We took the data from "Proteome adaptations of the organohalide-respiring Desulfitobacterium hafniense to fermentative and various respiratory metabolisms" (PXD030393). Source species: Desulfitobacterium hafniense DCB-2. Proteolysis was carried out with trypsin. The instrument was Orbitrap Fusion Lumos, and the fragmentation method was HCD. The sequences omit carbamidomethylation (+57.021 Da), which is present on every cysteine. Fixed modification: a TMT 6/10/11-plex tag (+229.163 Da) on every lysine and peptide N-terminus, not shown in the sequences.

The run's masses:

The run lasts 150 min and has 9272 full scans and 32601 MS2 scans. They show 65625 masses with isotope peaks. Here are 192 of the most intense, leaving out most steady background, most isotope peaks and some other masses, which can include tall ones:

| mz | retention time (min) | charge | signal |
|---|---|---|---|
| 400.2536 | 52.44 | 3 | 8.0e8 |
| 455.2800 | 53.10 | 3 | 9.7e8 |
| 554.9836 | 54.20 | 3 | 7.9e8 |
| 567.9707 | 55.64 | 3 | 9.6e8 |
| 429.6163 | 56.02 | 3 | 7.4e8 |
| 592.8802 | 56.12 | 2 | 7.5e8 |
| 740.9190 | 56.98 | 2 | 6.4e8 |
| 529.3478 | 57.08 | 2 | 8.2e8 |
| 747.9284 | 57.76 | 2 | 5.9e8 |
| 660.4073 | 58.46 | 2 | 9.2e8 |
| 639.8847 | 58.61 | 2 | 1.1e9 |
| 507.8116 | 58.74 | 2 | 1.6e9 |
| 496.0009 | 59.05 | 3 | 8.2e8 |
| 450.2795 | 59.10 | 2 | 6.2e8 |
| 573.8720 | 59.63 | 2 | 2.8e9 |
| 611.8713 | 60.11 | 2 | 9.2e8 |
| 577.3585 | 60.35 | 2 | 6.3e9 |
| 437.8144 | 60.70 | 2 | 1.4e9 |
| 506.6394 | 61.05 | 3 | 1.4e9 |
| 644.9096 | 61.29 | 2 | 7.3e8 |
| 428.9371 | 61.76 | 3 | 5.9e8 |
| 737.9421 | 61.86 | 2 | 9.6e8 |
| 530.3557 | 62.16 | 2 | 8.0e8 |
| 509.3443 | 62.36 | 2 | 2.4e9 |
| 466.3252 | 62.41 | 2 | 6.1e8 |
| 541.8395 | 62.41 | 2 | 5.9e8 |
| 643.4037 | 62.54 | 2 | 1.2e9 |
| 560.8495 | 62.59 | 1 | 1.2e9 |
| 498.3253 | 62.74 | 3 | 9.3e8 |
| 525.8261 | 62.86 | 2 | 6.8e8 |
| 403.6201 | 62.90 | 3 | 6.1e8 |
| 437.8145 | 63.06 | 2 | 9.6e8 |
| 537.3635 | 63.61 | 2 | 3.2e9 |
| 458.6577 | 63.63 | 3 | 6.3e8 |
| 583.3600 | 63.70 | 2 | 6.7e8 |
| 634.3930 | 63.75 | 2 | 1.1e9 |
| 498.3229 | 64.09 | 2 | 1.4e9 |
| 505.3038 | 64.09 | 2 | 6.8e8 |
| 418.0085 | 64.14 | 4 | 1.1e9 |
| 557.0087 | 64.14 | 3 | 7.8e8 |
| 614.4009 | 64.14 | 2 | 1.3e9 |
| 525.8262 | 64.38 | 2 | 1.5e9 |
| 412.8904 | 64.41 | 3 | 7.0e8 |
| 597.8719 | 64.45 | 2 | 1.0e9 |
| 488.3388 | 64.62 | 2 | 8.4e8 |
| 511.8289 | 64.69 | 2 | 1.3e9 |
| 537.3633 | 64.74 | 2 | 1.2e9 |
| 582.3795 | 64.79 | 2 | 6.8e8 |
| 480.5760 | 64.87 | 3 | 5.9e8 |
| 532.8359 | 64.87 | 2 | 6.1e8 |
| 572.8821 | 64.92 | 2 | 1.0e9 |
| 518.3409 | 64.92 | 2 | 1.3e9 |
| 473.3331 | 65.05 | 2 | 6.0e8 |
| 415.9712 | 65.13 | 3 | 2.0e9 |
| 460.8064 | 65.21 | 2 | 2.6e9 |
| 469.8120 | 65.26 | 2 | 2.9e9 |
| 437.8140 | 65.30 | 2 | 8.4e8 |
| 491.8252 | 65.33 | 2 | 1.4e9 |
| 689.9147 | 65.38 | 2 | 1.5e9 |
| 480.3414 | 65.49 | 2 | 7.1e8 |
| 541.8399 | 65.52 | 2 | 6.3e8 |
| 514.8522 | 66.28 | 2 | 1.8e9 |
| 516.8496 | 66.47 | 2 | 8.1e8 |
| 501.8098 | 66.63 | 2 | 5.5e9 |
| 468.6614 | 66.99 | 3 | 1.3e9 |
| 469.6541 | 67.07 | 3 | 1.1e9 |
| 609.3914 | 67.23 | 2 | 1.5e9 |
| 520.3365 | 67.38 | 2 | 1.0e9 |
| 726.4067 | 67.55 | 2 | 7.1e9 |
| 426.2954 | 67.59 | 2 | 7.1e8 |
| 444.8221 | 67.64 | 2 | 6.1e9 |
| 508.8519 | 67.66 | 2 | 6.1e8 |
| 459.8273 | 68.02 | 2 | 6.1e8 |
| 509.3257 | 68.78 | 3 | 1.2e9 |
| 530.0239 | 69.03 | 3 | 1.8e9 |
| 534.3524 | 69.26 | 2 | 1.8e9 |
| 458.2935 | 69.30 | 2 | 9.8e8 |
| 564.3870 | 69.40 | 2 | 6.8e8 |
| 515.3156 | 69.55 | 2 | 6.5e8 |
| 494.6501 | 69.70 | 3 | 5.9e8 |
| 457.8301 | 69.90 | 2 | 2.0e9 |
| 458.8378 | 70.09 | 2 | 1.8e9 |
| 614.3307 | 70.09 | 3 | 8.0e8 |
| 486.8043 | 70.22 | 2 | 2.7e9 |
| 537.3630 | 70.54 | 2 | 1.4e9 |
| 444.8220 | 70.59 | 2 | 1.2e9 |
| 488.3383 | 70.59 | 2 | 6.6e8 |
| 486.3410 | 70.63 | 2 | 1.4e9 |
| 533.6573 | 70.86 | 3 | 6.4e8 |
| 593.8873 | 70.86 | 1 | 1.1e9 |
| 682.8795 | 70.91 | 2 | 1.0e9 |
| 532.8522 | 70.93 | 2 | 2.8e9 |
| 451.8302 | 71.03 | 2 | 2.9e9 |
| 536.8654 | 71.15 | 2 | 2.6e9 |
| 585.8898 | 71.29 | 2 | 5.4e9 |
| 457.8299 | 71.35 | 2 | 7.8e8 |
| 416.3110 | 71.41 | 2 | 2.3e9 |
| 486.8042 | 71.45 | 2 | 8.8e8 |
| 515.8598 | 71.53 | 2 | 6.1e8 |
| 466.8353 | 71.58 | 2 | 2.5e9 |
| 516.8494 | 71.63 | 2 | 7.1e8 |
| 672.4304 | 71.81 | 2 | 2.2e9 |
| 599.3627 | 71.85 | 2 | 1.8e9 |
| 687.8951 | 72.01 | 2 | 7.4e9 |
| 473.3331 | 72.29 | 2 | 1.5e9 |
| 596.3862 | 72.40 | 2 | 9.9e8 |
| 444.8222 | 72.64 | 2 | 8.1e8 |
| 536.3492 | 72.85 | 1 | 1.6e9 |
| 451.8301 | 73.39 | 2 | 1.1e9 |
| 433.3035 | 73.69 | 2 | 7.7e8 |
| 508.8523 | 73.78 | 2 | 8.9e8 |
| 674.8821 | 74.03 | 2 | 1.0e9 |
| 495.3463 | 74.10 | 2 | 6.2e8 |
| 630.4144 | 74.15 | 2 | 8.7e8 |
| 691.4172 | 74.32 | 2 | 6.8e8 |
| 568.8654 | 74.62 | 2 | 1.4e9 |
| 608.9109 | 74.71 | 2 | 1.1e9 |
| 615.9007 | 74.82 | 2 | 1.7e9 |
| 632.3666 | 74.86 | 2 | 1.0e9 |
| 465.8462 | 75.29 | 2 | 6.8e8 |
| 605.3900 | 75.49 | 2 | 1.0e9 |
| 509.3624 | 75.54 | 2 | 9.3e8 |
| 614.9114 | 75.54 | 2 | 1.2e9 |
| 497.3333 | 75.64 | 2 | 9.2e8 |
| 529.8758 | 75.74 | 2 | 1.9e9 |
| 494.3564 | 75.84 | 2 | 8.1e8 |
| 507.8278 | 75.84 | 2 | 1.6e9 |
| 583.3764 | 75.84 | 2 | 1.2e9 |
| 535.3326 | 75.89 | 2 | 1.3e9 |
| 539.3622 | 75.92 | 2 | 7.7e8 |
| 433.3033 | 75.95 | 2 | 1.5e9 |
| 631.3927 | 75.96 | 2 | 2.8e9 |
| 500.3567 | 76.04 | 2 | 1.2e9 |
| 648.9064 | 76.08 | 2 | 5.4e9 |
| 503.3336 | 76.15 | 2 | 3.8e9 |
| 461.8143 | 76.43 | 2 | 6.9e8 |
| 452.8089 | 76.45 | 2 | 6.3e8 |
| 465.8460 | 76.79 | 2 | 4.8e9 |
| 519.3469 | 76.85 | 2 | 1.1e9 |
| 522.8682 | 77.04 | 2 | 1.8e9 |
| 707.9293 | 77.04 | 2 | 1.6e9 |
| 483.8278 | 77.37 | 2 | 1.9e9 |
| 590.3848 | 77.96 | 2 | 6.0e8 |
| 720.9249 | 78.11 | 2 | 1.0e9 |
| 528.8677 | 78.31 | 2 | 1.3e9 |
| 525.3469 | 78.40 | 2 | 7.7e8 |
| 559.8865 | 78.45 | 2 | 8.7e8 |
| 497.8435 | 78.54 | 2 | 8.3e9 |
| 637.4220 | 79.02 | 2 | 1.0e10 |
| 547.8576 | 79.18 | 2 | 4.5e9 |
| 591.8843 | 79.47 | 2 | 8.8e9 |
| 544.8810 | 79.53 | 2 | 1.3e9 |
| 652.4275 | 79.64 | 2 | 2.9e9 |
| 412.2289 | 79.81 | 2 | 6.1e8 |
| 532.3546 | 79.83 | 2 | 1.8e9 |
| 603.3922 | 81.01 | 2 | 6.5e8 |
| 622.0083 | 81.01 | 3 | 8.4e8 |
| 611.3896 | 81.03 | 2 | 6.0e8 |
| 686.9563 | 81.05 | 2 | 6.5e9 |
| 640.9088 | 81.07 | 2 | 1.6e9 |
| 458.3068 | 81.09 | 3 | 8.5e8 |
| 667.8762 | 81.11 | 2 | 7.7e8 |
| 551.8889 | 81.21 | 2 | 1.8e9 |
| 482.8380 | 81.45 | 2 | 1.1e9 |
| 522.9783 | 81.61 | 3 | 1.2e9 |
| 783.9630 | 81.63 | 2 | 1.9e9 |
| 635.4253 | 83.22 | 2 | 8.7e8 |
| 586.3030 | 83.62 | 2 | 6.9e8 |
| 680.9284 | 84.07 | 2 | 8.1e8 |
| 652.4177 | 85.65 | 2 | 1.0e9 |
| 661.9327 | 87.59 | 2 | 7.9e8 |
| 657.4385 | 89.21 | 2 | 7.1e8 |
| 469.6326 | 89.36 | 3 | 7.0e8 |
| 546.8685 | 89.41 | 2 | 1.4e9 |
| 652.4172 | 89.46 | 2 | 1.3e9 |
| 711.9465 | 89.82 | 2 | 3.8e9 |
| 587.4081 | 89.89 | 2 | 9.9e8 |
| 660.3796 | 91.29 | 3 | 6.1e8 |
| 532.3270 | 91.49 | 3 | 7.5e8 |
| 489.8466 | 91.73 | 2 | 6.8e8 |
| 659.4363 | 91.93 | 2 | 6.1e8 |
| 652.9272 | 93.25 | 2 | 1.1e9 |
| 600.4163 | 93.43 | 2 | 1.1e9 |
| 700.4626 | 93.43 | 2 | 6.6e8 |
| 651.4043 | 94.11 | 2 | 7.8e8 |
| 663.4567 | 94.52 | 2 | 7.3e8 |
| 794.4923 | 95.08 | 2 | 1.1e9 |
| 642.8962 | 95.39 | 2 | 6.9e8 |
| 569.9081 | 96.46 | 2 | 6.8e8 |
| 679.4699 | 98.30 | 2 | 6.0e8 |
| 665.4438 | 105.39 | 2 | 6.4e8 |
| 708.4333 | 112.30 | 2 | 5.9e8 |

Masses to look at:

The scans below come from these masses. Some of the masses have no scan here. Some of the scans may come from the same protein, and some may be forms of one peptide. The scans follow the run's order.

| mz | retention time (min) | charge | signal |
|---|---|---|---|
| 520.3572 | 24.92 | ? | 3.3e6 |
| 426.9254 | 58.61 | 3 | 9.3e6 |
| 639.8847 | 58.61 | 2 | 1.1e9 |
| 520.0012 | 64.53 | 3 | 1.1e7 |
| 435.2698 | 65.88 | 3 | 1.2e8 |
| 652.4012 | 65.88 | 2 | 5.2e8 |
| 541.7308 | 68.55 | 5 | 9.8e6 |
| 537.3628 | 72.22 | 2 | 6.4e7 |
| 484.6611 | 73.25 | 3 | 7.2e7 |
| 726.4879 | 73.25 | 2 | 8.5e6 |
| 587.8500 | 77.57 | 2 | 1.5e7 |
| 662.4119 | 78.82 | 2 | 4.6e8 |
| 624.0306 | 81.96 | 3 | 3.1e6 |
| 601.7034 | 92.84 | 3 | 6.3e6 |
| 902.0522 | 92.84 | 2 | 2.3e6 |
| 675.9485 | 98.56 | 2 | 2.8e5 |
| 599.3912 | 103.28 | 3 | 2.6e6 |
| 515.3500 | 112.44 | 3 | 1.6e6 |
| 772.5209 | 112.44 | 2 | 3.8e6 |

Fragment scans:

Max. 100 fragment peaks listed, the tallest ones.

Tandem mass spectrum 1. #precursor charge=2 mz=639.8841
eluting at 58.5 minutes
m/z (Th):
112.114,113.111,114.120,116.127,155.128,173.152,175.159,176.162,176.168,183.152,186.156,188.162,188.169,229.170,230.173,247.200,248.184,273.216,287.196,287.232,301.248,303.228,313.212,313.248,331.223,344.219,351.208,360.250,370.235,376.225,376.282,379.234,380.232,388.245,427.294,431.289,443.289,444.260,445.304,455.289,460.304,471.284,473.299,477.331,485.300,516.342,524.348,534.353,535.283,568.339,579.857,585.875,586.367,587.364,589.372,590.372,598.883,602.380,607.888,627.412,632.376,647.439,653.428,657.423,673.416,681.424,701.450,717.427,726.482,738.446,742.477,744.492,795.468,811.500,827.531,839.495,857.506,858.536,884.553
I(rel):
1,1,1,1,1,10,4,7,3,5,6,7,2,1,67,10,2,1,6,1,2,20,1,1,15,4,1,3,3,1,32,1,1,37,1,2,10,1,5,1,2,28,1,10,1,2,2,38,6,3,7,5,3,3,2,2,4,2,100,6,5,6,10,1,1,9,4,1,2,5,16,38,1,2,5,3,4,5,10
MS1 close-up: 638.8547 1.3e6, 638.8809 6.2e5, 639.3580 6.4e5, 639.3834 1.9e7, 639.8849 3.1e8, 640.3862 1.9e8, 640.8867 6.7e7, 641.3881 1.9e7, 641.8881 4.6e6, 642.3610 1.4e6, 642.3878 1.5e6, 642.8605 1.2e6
Peak identities: y1 = 376.282, y2 = 477.331, y3 = 534.353, y4 = 647.439, y5 = 744.492, b1 = 331.223, b2 = 388.245, b3 = 535.283, y2-NH3 = 460.304, y3-H2O = 516.342, y5-H2O = 726.482, y6-CH4SO = 827.531, y7-CH4SO = 884.553, b2-H2O = 370.235, b3-CH4SO = 471.284, b4-CH4SO = 568.339, b5-CH4SO = 681.424, b6-CH4SO = 738.446, b7-CH4SO = 839.495, a1 = 303.228, a2 = 360.250, precursor-CH4SO²⁺ = 607.888, intact tag = 230.173
Peptide call: TGM(ox)PIGTK, secure, 99%

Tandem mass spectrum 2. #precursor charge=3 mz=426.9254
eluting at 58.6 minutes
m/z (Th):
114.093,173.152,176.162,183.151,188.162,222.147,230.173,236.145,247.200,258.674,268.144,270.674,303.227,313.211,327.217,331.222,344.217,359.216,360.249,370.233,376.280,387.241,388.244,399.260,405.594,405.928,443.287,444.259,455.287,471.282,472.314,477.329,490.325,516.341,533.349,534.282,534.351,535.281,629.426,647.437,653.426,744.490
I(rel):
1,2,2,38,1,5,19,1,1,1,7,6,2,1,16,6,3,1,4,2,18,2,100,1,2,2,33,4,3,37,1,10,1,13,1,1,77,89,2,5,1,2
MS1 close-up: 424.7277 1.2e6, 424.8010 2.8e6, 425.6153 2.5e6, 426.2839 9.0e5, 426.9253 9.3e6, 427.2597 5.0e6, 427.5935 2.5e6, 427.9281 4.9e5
The same neutral mass as scan 1, in a different charge state and at about the same time. Shared peaks include scan 1's b1, b2, b3, y1, y2, y3, y4 and y5.
Peak identities: y1 = 376.280, y2 = 477.329, y3 = 534.351, y4 = 647.437, y5 = 744.490, b1 = 331.222, b2 = 388.244, b3 = 535.281, y3-H2O = 516.341, y3-H2O²⁺ = 258.674, y4-H2O = 629.426, b2-H2O = 370.233, b3-CH4SO = 471.282, a1 = 303.227, a2 = 360.249, precursor-CH4SO³⁺ = 405.594, intact tag = 230.173, precursor-CH4SO³⁺ iso1 = 405.928
Peptide call: TGM(ox)PIGTK, secure, 99%

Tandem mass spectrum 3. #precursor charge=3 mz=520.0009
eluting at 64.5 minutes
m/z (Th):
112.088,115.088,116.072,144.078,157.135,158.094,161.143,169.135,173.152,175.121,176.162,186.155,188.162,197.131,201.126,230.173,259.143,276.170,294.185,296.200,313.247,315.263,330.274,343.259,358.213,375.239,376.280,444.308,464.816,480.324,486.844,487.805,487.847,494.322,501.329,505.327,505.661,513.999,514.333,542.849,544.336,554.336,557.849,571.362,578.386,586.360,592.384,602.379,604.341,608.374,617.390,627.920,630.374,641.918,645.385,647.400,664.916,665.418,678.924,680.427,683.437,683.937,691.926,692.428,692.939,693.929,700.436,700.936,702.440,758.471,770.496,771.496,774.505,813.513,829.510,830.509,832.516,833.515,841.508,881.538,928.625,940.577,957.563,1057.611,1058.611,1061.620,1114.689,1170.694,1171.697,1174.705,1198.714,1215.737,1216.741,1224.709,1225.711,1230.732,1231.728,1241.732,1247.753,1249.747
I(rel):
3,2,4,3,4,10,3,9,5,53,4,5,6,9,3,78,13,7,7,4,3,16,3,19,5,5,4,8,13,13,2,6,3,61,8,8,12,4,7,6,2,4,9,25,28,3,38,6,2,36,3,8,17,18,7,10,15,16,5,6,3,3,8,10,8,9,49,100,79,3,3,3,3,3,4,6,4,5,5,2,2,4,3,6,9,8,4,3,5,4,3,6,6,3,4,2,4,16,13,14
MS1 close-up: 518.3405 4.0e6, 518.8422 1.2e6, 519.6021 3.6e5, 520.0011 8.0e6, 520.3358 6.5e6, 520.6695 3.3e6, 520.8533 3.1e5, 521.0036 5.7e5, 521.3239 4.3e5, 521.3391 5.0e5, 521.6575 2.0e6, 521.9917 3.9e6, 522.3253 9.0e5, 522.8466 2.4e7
Peak identities: y1 = 175.121, y2 = 276.170, y3 = 375.239, y5 = 571.362, y6 = 928.625, y6²⁺ = 464.816, y8 = 1114.689, y8²⁺ = 557.849, y9 = 1215.737, y9²⁺ = 608.374, b1 = 343.259, b2 = 444.308, b3 = 501.329, b4 = 630.374, b5²⁺ = 494.322, b6²⁺ = 542.849, b7²⁺ = 592.384, b8²⁺ = 641.918, y1-NH3 = 158.094, y2-NH3 = 259.143, y3-NH3 = 358.213, y5-NH3 = 554.336, y9-NH3 = 1198.714, b9-H2O²⁺ = 683.437, a1 = 315.263, a4 = 602.379, precursor-H2O³⁺ = 513.999, internal PVV = 296.200, internal GQ(deam)K = 544.336, internal TGQ(deam)K = 645.385, Imm-R-NH3 = 112.088, intact tag = 230.173, precursor-H2O³⁺ iso1 = 514.333, b9-H2O²⁺ iso1 = 683.937, y9 iso1 = 1216.741
Peptide call: ITGQ(deam)KPVVTR, secure, 99%

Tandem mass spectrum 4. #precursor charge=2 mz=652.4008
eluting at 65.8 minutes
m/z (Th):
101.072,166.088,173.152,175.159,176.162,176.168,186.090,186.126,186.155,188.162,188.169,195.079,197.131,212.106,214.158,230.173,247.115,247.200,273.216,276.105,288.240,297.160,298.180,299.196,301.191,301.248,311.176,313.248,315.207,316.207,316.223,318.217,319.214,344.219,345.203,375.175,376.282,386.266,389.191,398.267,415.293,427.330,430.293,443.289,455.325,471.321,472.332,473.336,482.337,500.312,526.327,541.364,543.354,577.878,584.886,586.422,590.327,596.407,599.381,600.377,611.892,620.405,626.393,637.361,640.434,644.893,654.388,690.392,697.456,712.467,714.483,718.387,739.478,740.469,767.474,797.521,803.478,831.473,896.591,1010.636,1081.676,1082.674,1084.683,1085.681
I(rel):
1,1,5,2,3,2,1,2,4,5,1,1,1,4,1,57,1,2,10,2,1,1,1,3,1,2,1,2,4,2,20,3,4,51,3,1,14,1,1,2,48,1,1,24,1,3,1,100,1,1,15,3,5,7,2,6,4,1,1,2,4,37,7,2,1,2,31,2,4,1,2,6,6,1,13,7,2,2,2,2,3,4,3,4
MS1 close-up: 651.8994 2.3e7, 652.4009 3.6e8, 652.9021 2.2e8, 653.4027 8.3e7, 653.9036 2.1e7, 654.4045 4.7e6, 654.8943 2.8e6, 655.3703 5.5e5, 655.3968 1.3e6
Peak identities: y1 = 376.282, y2 = 473.336, y3 = 586.422, y4 = 714.483, b1 = 344.219, b2 = 443.289, b3 = 590.327, b4 = 718.387, b5 = 831.473, y2-H2O = 455.325, y4-NH3 = 697.456, y5-CH4SO = 797.521, y6-CH4SO = 896.591, b3-CH4SO = 526.327, b4-CH4SO = 654.388, b5-CH4SO = 767.474, a1 = 316.223, a2 = 415.293, a4 = 690.392, a5 = 803.478, precursor-CH4SO²⁺ = 620.405, internal VM(ox) = 247.115, internal M(ox)Q = 276.105, internal VM(ox)Q = 375.175, internal M(ox)QI = 389.191, Imm-Q = 101.072, intact tag = 230.173
Peptide call: NVM(ox)QIPK, secure, 99%

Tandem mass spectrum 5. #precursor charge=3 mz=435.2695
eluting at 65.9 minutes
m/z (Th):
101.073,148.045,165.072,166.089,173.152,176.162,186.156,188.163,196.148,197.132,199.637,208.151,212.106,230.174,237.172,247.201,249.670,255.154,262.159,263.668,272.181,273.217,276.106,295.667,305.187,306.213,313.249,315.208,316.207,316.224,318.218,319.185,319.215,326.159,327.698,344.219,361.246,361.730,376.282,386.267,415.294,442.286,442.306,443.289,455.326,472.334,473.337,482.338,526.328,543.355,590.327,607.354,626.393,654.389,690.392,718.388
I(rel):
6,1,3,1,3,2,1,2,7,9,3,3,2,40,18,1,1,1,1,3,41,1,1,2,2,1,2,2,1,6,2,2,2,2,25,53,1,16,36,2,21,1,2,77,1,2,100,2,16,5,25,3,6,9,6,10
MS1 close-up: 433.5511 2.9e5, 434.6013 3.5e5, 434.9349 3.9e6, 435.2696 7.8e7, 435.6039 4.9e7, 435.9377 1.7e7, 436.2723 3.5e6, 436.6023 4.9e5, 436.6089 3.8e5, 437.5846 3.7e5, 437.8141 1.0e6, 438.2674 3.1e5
The same neutral mass as scan 4, in a different charge state and at about the same time. Shared peaks include scan 4's b1, b2, b3, b4, y1 and y2.
Peak identities: y1 = 376.282, y2 = 473.337, y2²⁺ = 237.172, b1 = 344.219, b2 = 443.289, b3 = 590.327, b4 = 718.388, y2-H2O = 455.326, b3-CH4SO = 526.328, b4-CH4SO = 654.389, a1 = 316.224, a2 = 415.294, a4 = 690.392, internal M(ox)Q = 276.106, Imm-Q = 101.073, intact tag = 230.174
Peptide call: NVM(ox)QIPK, secure, 99%

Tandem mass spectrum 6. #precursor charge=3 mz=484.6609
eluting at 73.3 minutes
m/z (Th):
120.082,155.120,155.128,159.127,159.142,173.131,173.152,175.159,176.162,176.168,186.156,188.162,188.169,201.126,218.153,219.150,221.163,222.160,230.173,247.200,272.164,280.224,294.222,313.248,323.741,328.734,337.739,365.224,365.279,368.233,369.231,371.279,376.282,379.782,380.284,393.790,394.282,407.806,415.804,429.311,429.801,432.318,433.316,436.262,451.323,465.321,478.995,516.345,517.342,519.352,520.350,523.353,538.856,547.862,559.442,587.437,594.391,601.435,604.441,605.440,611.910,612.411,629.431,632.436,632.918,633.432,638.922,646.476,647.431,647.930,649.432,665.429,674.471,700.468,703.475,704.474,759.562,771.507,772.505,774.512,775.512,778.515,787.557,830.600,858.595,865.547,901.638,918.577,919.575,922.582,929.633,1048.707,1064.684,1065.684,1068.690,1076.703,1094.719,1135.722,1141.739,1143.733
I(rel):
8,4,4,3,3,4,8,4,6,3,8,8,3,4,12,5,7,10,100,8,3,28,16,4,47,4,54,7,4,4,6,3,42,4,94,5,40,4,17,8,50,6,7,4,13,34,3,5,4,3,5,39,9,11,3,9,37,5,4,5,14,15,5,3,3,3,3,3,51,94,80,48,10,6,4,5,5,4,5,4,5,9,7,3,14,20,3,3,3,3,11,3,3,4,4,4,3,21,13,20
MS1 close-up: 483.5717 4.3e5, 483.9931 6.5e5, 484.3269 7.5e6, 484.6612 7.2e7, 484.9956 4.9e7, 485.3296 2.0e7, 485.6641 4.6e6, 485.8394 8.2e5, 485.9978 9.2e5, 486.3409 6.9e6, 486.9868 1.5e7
Peak identities: y1 = 376.282, y2 = 523.353, y3 = 594.391, y4 = 665.429, y5 = 778.515, y6 = 865.547, b1 = 587.437, b1²⁺ = 294.222, b2 = 674.471, b2²⁺ = 337.739, b3 = 787.557, b3²⁺ = 394.282, b4 = 858.595, b4²⁺ = 429.801, b5 = 929.633, b5²⁺ = 465.321, b6 = 1076.703, b6²⁺ = 538.856, b2-H2O²⁺ = 328.734, a1 = 559.442, a2 = 646.476, a3 = 759.562, a4 = 830.600, a5 = 901.638, a6 = 1048.707, internal SIA = 272.164, Imm-F = 120.082, intact tag = 230.173
Peptide call: KSIAAFK, secure, 99%

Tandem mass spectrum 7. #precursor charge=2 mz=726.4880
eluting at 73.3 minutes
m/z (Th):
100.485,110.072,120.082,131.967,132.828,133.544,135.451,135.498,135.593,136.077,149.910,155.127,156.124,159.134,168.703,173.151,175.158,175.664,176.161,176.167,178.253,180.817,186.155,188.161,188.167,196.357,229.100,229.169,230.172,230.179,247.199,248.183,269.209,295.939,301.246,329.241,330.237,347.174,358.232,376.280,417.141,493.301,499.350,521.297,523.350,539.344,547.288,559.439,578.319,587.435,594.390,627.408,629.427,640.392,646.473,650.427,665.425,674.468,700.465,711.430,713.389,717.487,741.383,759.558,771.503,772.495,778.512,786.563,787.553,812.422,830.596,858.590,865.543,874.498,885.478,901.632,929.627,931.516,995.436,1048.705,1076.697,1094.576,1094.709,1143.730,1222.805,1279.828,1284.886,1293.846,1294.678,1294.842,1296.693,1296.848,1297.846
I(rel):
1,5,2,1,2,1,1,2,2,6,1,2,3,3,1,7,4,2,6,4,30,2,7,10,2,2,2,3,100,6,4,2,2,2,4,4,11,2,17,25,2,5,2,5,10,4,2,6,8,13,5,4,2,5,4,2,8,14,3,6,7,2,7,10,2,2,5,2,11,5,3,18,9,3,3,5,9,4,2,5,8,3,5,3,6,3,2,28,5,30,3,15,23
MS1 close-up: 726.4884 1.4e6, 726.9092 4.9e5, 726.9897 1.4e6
Same neutral mass as scan 6, at another charge and at about the same time. Recurring here: scan 6's b5, b6, y1, y2, y3, y4, y5 and y6.
Peak identities: y1 = 376.280, y2 = 523.350, y3 = 594.390, y4 = 665.425, y5 = 778.512, y6 = 865.543, b1 = 587.435, b2 = 674.468, b3 = 787.553, b4 = 858.590, b5 = 929.627, b6 = 1076.697, a1 = 559.439, a2 = 646.473, a3 = 759.558, a4 = 830.596, a5 = 901.632, a6 = 1048.705, precursor-H2O²⁺ = 717.487, Imm-F = 120.082, intact tag = 230.172
Peptide call: KSIAAFK, secure, 99%

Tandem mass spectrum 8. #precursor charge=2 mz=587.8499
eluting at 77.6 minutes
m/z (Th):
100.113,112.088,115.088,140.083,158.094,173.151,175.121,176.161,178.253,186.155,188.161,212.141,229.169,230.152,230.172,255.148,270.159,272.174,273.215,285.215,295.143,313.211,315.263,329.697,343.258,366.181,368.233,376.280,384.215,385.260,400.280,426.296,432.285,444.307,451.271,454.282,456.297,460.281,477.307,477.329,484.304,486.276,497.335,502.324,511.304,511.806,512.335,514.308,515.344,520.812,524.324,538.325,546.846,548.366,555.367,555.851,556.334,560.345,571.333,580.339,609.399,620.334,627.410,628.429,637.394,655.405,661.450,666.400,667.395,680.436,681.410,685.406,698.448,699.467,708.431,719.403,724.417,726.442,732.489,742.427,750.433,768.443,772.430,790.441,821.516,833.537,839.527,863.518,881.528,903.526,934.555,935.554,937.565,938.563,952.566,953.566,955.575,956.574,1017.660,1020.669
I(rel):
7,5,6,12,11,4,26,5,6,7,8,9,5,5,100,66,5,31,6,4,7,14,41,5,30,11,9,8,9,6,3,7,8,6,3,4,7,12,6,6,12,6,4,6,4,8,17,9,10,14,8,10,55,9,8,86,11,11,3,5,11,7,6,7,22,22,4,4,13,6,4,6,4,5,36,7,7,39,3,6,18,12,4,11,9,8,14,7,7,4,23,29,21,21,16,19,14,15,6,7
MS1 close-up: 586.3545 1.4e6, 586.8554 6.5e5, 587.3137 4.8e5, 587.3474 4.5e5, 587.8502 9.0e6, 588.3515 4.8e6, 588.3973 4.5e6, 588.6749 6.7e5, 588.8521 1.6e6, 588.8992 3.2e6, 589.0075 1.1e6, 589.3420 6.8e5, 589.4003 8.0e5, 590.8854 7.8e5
Peak identities: y1 = 175.121, y2 = 272.174, y3 = 385.260, y4 = 456.297, y5 = 555.367, b1 = 343.258, b3 = 620.334, b4 = 719.403, b5 = 790.441, b6 = 903.526, y1-NH3 = 158.094, y2-NH3 = 255.148, y3-NH3 = 368.233, b5-H2O = 772.430, a1 = 315.263, Imm-R-NH3 = 112.088, intact tag = 230.172
Peptide call: LM(diox)NVALPR, probable, 90%

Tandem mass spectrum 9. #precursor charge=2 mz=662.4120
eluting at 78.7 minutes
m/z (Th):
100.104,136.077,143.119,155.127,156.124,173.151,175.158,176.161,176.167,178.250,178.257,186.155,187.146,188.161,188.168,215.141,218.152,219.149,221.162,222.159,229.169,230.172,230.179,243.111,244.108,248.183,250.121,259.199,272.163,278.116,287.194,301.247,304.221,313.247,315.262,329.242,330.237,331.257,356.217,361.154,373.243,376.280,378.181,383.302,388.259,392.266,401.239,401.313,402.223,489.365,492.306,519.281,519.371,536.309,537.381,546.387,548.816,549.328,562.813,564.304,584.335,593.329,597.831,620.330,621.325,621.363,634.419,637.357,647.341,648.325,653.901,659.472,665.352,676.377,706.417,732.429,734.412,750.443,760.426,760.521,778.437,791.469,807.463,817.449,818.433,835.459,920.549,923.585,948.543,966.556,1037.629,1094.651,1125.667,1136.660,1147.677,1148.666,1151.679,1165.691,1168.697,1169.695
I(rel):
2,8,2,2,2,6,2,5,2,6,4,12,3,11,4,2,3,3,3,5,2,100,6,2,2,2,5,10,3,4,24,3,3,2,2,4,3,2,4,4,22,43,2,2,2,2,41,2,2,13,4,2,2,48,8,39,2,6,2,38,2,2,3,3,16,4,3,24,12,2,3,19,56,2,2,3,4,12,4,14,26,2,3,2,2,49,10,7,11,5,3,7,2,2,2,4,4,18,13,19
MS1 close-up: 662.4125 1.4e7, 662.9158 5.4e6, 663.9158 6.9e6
Peak identities: y1 = 376.280, y2 = 489.365, y3 = 546.387, y4 = 659.472, y4²⁺ = 330.237, y5 = 760.521, y6 = 923.585, y7 = 1037.629, b1 = 287.194, b2 = 401.239, b3 = 564.304, b4 = 665.352, b5 = 778.437, b6 = 835.459, b7 = 948.543, b4-H2O = 647.341, b4-NH3 = 648.325, b5-H2O = 760.426, b6-H2O = 817.449, b6-NH3 = 818.433, a1 = 259.199, a2 = 373.243, a3 = 536.309, a4 = 637.357, a5 = 750.443, a6 = 807.463, a7 = 920.549, precursor-NH3²⁺ = 653.901, internal TL-CO = 187.146, internal TL = 215.141, internal NY-CO = 250.121, internal TLG = 272.163, internal NY = 278.116, Imm-Y = 136.077, intact tag = 230.172
Peptide call: GNYTLGIK, secure, 99%

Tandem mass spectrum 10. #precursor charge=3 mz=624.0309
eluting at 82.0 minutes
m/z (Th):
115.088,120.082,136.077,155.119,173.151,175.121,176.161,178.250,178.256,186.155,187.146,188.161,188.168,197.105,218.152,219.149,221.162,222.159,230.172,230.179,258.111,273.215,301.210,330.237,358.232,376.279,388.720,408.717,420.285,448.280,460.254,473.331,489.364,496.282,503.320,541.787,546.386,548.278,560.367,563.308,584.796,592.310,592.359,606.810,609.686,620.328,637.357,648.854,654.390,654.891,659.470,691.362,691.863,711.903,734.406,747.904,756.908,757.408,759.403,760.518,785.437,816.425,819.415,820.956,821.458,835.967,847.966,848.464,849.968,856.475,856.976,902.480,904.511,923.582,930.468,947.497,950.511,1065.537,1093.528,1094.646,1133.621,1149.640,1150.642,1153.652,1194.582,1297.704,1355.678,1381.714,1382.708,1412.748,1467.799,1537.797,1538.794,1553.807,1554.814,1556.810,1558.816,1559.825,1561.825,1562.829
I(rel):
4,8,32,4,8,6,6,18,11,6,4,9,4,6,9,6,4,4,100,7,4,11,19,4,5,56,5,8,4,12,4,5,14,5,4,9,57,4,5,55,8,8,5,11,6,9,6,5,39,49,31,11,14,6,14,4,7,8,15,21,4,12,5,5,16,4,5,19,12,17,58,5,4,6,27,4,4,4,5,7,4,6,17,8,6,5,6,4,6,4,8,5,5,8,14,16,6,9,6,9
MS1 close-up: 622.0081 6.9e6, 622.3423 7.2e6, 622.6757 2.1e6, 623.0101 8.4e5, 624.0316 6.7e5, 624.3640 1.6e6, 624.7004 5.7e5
Relative to scan 9, the neutral mass is about 546.26 Da heavier. Shared peaks include scan 9's y1, y2, y3, y4, y4²⁺, y5 and y6. Shifted by that mass: that scan's b2 to 947.497 (b7 here), b6 to 1381.714 (b11 here).
Peak identities: y1 = 376.279, y2 = 489.364, y3 = 546.386, y4 = 659.470, y4²⁺ = 330.237, y5 = 760.518, y6 = 923.582, y8 = 1094.646, y10²⁺ = 654.390, y11²⁺ = 711.903, y12²⁺ = 785.437, b1 = 301.210, b2 = 448.280, b3 = 563.308, b4 = 620.328, b5²⁺ = 388.720, b7 = 947.497, b11 = 1381.714, b11²⁺ = 691.362, b12²⁺ = 747.904, b5-NH3 = 759.403, b6-NH3 = 816.425, b6-NH3²⁺ = 408.717, b7-NH3 = 930.468, b8-NH3 = 1093.528, b9-NH3 = 1194.582, a1 = 273.215, a2 = 420.285, Imm-F = 120.082, Imm-Y = 136.077, intact tag = 230.172, y10²⁺ iso1 = 654.891, b11²⁺ iso1 = 691.863
Peptide call: AFDGRGNYTLGIK, secure, 99%

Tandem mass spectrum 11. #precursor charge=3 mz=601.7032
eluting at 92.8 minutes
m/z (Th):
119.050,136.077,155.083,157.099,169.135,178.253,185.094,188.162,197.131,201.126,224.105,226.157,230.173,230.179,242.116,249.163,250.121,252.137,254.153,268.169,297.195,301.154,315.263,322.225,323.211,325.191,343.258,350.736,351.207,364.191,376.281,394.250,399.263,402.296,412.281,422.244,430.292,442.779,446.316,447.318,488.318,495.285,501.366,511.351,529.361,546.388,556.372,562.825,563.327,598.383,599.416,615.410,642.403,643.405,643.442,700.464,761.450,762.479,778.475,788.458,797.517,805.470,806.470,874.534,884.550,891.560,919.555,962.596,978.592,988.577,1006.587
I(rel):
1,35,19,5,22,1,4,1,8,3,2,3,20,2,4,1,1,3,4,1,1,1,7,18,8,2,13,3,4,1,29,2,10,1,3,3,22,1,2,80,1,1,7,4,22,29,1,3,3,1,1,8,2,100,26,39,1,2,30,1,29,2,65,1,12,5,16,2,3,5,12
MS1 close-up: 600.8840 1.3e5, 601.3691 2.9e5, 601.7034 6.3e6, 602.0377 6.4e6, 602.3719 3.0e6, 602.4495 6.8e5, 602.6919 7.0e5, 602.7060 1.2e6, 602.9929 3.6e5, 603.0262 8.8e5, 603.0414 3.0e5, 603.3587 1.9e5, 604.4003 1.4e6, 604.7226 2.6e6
Peak identities: y1 = 376.281, y2 = 447.318, y3 = 546.388, y4 = 643.442, y4²⁺ = 322.225, y5 = 700.464, y5²⁺ = 350.736, y6 = 797.517, y6²⁺ = 399.263, y7 = 884.550, y7²⁺ = 442.779, b1 = 343.258, b2 = 430.292, b3 = 529.361, b4 = 643.405, b5 = 806.470, b6 = 919.555, b7 = 1006.587, b2-H2O = 412.281, b3-H2O = 511.351, b5-H2O = 788.458, b7-H2O = 988.577, a1 = 315.263, a2 = 402.296, a3 = 501.366, a4 = 615.410, a5 = 778.475, a6 = 891.560, a7 = 978.592, internal PG = 155.083, internal SP-CO = 157.099, internal PV-CO = 169.135, internal SP = 185.094, internal PV = 197.131, internal IS = 201.126, internal SPG-H2O = 224.105, internal SPG = 242.116, internal PGP = 252.137, internal GPV = 254.153, internal PVA = 268.169, internal SVN = 301.154, internal GPVA = 325.191, internal PGPV = 351.207, internal YIS = 364.191, internal PGPVA = 422.244, Imm-Y = 136.077, intact tag = 230.173
Peptide call: ISVNYISPGPVAK, secure, 99%

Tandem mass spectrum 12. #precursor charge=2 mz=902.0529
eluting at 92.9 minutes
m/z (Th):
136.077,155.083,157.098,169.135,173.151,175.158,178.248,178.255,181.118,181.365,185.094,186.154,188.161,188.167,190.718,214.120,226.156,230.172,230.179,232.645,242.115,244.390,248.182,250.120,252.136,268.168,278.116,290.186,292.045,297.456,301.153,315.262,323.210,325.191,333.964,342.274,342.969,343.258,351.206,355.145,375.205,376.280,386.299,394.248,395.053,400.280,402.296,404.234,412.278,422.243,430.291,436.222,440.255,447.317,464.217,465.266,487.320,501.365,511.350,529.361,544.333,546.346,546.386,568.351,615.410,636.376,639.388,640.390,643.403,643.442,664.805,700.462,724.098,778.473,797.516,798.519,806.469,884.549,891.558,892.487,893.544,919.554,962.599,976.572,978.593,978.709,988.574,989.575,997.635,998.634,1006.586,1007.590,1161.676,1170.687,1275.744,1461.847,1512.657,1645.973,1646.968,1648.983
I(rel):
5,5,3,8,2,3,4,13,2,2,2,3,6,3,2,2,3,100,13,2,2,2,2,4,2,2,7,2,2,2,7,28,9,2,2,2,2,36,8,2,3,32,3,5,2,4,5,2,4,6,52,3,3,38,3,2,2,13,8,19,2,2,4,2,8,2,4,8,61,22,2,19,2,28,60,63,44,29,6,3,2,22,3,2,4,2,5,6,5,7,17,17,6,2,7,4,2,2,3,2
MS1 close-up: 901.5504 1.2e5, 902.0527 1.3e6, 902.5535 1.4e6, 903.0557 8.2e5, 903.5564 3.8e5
Same neutral mass as scan 11, in a different charge state and at about the same time. The peaks in common include that scan's b7, y1, y2, y3, y4, y5, y6 and y7.
Peak identities: y1 = 376.280, y2 = 447.317, y3 = 546.386, y4 = 643.442, y5 = 700.462, y6 = 797.516, y7 = 884.549, y8 = 997.635, b1 = 343.258, b2 = 430.291, b3 = 529.361, b4 = 643.403, b5 = 806.469, b6 = 919.554, b7 = 1006.586, b2-H2O = 412.278, b3-H2O = 511.350, b7-H2O = 988.574, a1 = 315.262, a2 = 402.296, a3 = 501.365, a4 = 615.410, a5 = 778.473, a6 = 891.558, a7 = 978.593, precursor-NH3²⁺ = 893.544, internal PG = 155.083, internal SP-CO = 157.098, internal SP = 185.094, internal VN = 214.120, internal SPG = 242.115, internal NY-CO = 250.120, internal PGP = 252.136, internal PVA = 268.168, internal NY = 278.116, internal SVN = 301.153, internal GPVA = 325.191, internal PGPV = 351.206, internal PGPVA = 422.243, internal SVNY = 464.217, Imm-Y = 136.077, intact tag = 230.172, b7-H2O iso1 = 989.575, b7 iso1 = 1007.590
Peptide call: ISVNYISPGPVAK, secure, 99%

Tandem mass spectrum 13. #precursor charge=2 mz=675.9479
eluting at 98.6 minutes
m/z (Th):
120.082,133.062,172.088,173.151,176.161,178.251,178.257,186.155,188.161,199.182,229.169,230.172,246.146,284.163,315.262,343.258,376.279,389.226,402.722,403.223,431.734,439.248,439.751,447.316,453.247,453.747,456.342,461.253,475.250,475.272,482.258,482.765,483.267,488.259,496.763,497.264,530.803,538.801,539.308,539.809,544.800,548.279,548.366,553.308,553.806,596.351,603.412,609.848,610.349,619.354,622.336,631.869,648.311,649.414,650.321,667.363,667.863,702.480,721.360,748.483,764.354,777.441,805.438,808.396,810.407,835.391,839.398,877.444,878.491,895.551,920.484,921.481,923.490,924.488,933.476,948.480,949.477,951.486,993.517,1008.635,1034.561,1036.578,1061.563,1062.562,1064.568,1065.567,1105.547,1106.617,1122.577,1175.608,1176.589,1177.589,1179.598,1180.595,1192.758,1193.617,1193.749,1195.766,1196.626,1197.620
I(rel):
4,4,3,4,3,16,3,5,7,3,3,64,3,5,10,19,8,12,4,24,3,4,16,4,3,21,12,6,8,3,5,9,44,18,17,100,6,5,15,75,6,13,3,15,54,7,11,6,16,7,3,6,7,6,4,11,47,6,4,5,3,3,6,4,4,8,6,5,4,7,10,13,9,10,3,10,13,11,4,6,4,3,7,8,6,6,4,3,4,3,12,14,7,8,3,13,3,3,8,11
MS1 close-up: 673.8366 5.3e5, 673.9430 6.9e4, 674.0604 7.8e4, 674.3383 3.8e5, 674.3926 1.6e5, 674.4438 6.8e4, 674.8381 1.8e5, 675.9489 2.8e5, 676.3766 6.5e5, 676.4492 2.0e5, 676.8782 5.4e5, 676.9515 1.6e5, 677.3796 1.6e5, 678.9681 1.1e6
Peak identities: y1 = 376.279, y2 = 447.316, y3 = 548.366, y4 = 649.414, y5 = 748.483, y6 = 895.551, y7 = 1008.635, b1 = 343.258, b2 = 456.342, b3 = 603.412, b4 = 702.480, a1 = 315.262, Imm-F = 120.082, intact tag = 230.172
Peptide call: IIFVTTAK, probable, 90%

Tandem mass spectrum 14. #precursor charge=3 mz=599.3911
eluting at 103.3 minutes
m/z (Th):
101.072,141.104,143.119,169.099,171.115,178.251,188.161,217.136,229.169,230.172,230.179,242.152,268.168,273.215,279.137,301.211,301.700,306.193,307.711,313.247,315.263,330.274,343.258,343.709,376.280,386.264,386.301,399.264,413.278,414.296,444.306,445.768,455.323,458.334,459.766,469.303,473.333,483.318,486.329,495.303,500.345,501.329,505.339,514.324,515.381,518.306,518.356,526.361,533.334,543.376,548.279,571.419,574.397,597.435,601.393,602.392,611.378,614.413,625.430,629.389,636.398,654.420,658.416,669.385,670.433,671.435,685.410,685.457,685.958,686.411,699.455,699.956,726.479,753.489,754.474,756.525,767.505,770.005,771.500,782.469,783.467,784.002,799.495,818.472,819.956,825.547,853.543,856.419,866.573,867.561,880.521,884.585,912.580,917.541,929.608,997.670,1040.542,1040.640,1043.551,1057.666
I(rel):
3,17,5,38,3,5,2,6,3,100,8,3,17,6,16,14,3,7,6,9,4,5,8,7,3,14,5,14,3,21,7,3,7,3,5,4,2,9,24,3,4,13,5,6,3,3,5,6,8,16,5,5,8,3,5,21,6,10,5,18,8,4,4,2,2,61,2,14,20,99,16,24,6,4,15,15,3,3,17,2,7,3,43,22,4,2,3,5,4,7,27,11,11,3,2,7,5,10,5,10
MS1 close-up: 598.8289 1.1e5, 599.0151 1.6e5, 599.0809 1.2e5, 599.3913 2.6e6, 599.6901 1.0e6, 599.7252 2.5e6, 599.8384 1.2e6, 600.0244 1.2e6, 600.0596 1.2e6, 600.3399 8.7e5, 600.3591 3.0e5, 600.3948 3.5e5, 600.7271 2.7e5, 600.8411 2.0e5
Peak identities: y4 = 399.264, y5 = 756.525, y6 = 884.585, y7 = 997.670, b1 = 301.211, b2 = 414.296, b3 = 501.329, b4 = 629.389, b5 = 686.411, b6 = 799.495, b7 = 912.580, b8 = 1040.640, b9²⁺ = 699.455, y6-NH3 = 867.561, b3-H2O = 483.318, b4-H2O = 611.378, b5-NH3 = 669.385, b6-NH3 = 782.469, a1 = 273.215, a2 = 386.301, a3 = 473.333, a4 = 601.393, a5 = 658.416, a6 = 771.500, internal PAV = 268.168, internal KPA = 526.361, internal KPAV = 625.430, internal QKPA = 654.420, Imm-Q = 101.072, intact tag = 230.172, b9²⁺ iso1 = 699.956
Peptide call: AISQGLLQKPAVL, secure, 99%

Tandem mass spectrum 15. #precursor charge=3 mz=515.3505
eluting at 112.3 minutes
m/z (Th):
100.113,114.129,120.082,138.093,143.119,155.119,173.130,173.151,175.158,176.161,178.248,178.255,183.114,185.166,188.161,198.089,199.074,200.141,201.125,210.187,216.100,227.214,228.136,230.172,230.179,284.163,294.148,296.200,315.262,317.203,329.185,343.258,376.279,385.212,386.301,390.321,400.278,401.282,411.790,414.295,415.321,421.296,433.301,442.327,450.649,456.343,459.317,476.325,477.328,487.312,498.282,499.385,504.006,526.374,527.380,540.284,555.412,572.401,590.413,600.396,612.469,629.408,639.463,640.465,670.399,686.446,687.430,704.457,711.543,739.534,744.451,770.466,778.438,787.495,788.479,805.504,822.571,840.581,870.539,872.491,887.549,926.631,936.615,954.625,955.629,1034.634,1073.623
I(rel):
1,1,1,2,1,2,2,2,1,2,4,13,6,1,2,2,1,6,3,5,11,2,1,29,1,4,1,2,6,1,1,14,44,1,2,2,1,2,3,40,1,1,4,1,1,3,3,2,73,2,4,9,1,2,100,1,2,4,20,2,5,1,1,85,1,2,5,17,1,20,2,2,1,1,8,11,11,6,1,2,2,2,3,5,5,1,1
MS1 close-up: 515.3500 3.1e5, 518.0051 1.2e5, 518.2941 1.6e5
Peak identities: y1 = 376.279, y2 = 477.328, y3 = 590.413, y4 = 704.457, y5 = 805.504, b1 = 343.258, b2 = 414.295, b3 = 527.380, b4 = 640.465, b5 = 739.534, b6 = 840.581, b7 = 954.625, y2-H2O = 459.317, y3-H2O = 572.401, y4-H2O = 686.446, y4-NH3 = 687.430, y5-H2O = 787.495, y5-NH3 = 788.479, y6-NH3 = 887.549, b6-H2O = 822.571, b7-H2O = 936.615, a1 = 315.262, a2 = 386.301, a3 = 499.385, a4 = 612.469, a5 = 711.543, a7 = 926.631, internal VT-CO = 173.130, internal VT-H2O = 183.114, internal TN-H2O = 198.089, internal NL-CO = 200.141, internal VT = 201.125, internal TN = 216.100, internal NL = 228.136, internal TNL = 329.185, intact tag = 230.172, b7 iso1 = 955.629
Peptide call: IAIIVTNLTK, secure, 99%

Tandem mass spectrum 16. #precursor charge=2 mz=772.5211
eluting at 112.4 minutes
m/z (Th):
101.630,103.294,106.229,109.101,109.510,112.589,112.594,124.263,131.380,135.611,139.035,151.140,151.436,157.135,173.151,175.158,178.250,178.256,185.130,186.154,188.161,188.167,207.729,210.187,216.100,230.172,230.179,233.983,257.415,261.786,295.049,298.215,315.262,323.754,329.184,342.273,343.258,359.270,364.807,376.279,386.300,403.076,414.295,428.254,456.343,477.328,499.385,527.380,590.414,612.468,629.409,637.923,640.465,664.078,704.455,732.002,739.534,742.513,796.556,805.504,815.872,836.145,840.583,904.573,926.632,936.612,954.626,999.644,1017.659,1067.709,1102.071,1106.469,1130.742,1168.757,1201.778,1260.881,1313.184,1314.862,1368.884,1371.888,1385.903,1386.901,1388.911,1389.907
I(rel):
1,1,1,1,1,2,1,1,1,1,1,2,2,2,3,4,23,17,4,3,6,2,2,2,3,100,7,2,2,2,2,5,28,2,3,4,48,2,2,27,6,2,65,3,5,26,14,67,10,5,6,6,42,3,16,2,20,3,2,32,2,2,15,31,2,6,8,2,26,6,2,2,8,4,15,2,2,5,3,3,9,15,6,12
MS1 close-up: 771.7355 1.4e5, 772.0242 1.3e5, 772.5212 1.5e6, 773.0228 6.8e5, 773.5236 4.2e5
Same neutral mass as scan 15, at another charge and at about the same time. Shared peaks include that scan's b5, b6, b7, y1, y2, y3, y4 and y5.
Peak identities: y1 = 376.279, y2 = 477.328, y3 = 590.414, y4 = 704.455, y5 = 805.504, y6 = 904.573, y7 = 1017.659, y8 = 1130.742, y9 = 1201.778, b1 = 343.258, b2 = 414.295, b3 = 527.380, b4 = 640.465, b5 = 739.534, b6 = 840.583, b7 = 954.626, b8 = 1067.709, b9 = 1168.757, y7-H2O = 999.644, b7-H2O = 936.612, a1 = 315.262, a2 = 386.300, a3 = 499.385, a4 = 612.468, a7 = 926.632, internal AI-CO = 157.135, internal AI = 185.130, internal TN = 216.100, internal AII = 298.215, internal TNL = 329.184, internal IVTN = 428.254, intact tag = 230.172
Peptide call: IAIIVTNLTK, secure, 99%

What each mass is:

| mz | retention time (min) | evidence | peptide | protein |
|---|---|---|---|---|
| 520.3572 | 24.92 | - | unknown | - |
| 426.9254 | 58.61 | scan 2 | TGM(ox)PIGTK | rplE |
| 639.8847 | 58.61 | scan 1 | TGM(ox)PIGTK | rplE |
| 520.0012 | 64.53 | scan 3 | ITGQ(deam)KPVVTR | rplE |
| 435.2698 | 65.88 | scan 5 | NVM(ox)QIPK | rplE |
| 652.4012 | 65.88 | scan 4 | NVM(ox)QIPK | rplE |
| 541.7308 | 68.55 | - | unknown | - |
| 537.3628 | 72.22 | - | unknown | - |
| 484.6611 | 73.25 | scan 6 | KSIAAFK | rplE |
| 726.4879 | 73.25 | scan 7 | KSIAAFK | rplE |
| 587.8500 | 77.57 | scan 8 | LM(diox)NVALPR | rplE |
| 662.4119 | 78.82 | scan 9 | GNYTLGIK | rplE |
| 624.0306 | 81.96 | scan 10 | AFDGRGNYTLGIK | rplE |
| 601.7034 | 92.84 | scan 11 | ISVNYISPGPVAK | Citrate lyase alpha chain (B8FTX1) |
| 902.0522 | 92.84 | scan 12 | ISVNYISPGPVAK | Citrate lyase alpha chain (B8FTX1) |
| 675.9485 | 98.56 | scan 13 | IIFVTTAK | rplE |
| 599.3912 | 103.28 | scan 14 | AISQGLLQKPAVL | Citrate lyase alpha chain (B8FTX1) |
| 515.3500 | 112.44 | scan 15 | IAIIVTNLTK | Citrate lyase alpha chain (B8FTX1) |
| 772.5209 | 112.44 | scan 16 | IAIIVTNLTK | Citrate lyase alpha chain (B8FTX1) |

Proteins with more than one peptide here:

- Scans 1, 2, 3, 4, 5, 6, 7, 8, 9, 10 and 13: 8 peptides of Large ribosomal subunit protein uL5 (rplE, B8G1X8). These scans cover residues 24-30, 60-69, 72-78, 81-88, 103-110, 121-133 and 154-161 of its 179 residues.
- Scans 11, 12, 14, 15 and 16: 3 peptides of Citrate lyase alpha chain (Dhaf_4206, B8FTX1). These scans cover residues 126-151 and 414-423 of its 518 residues.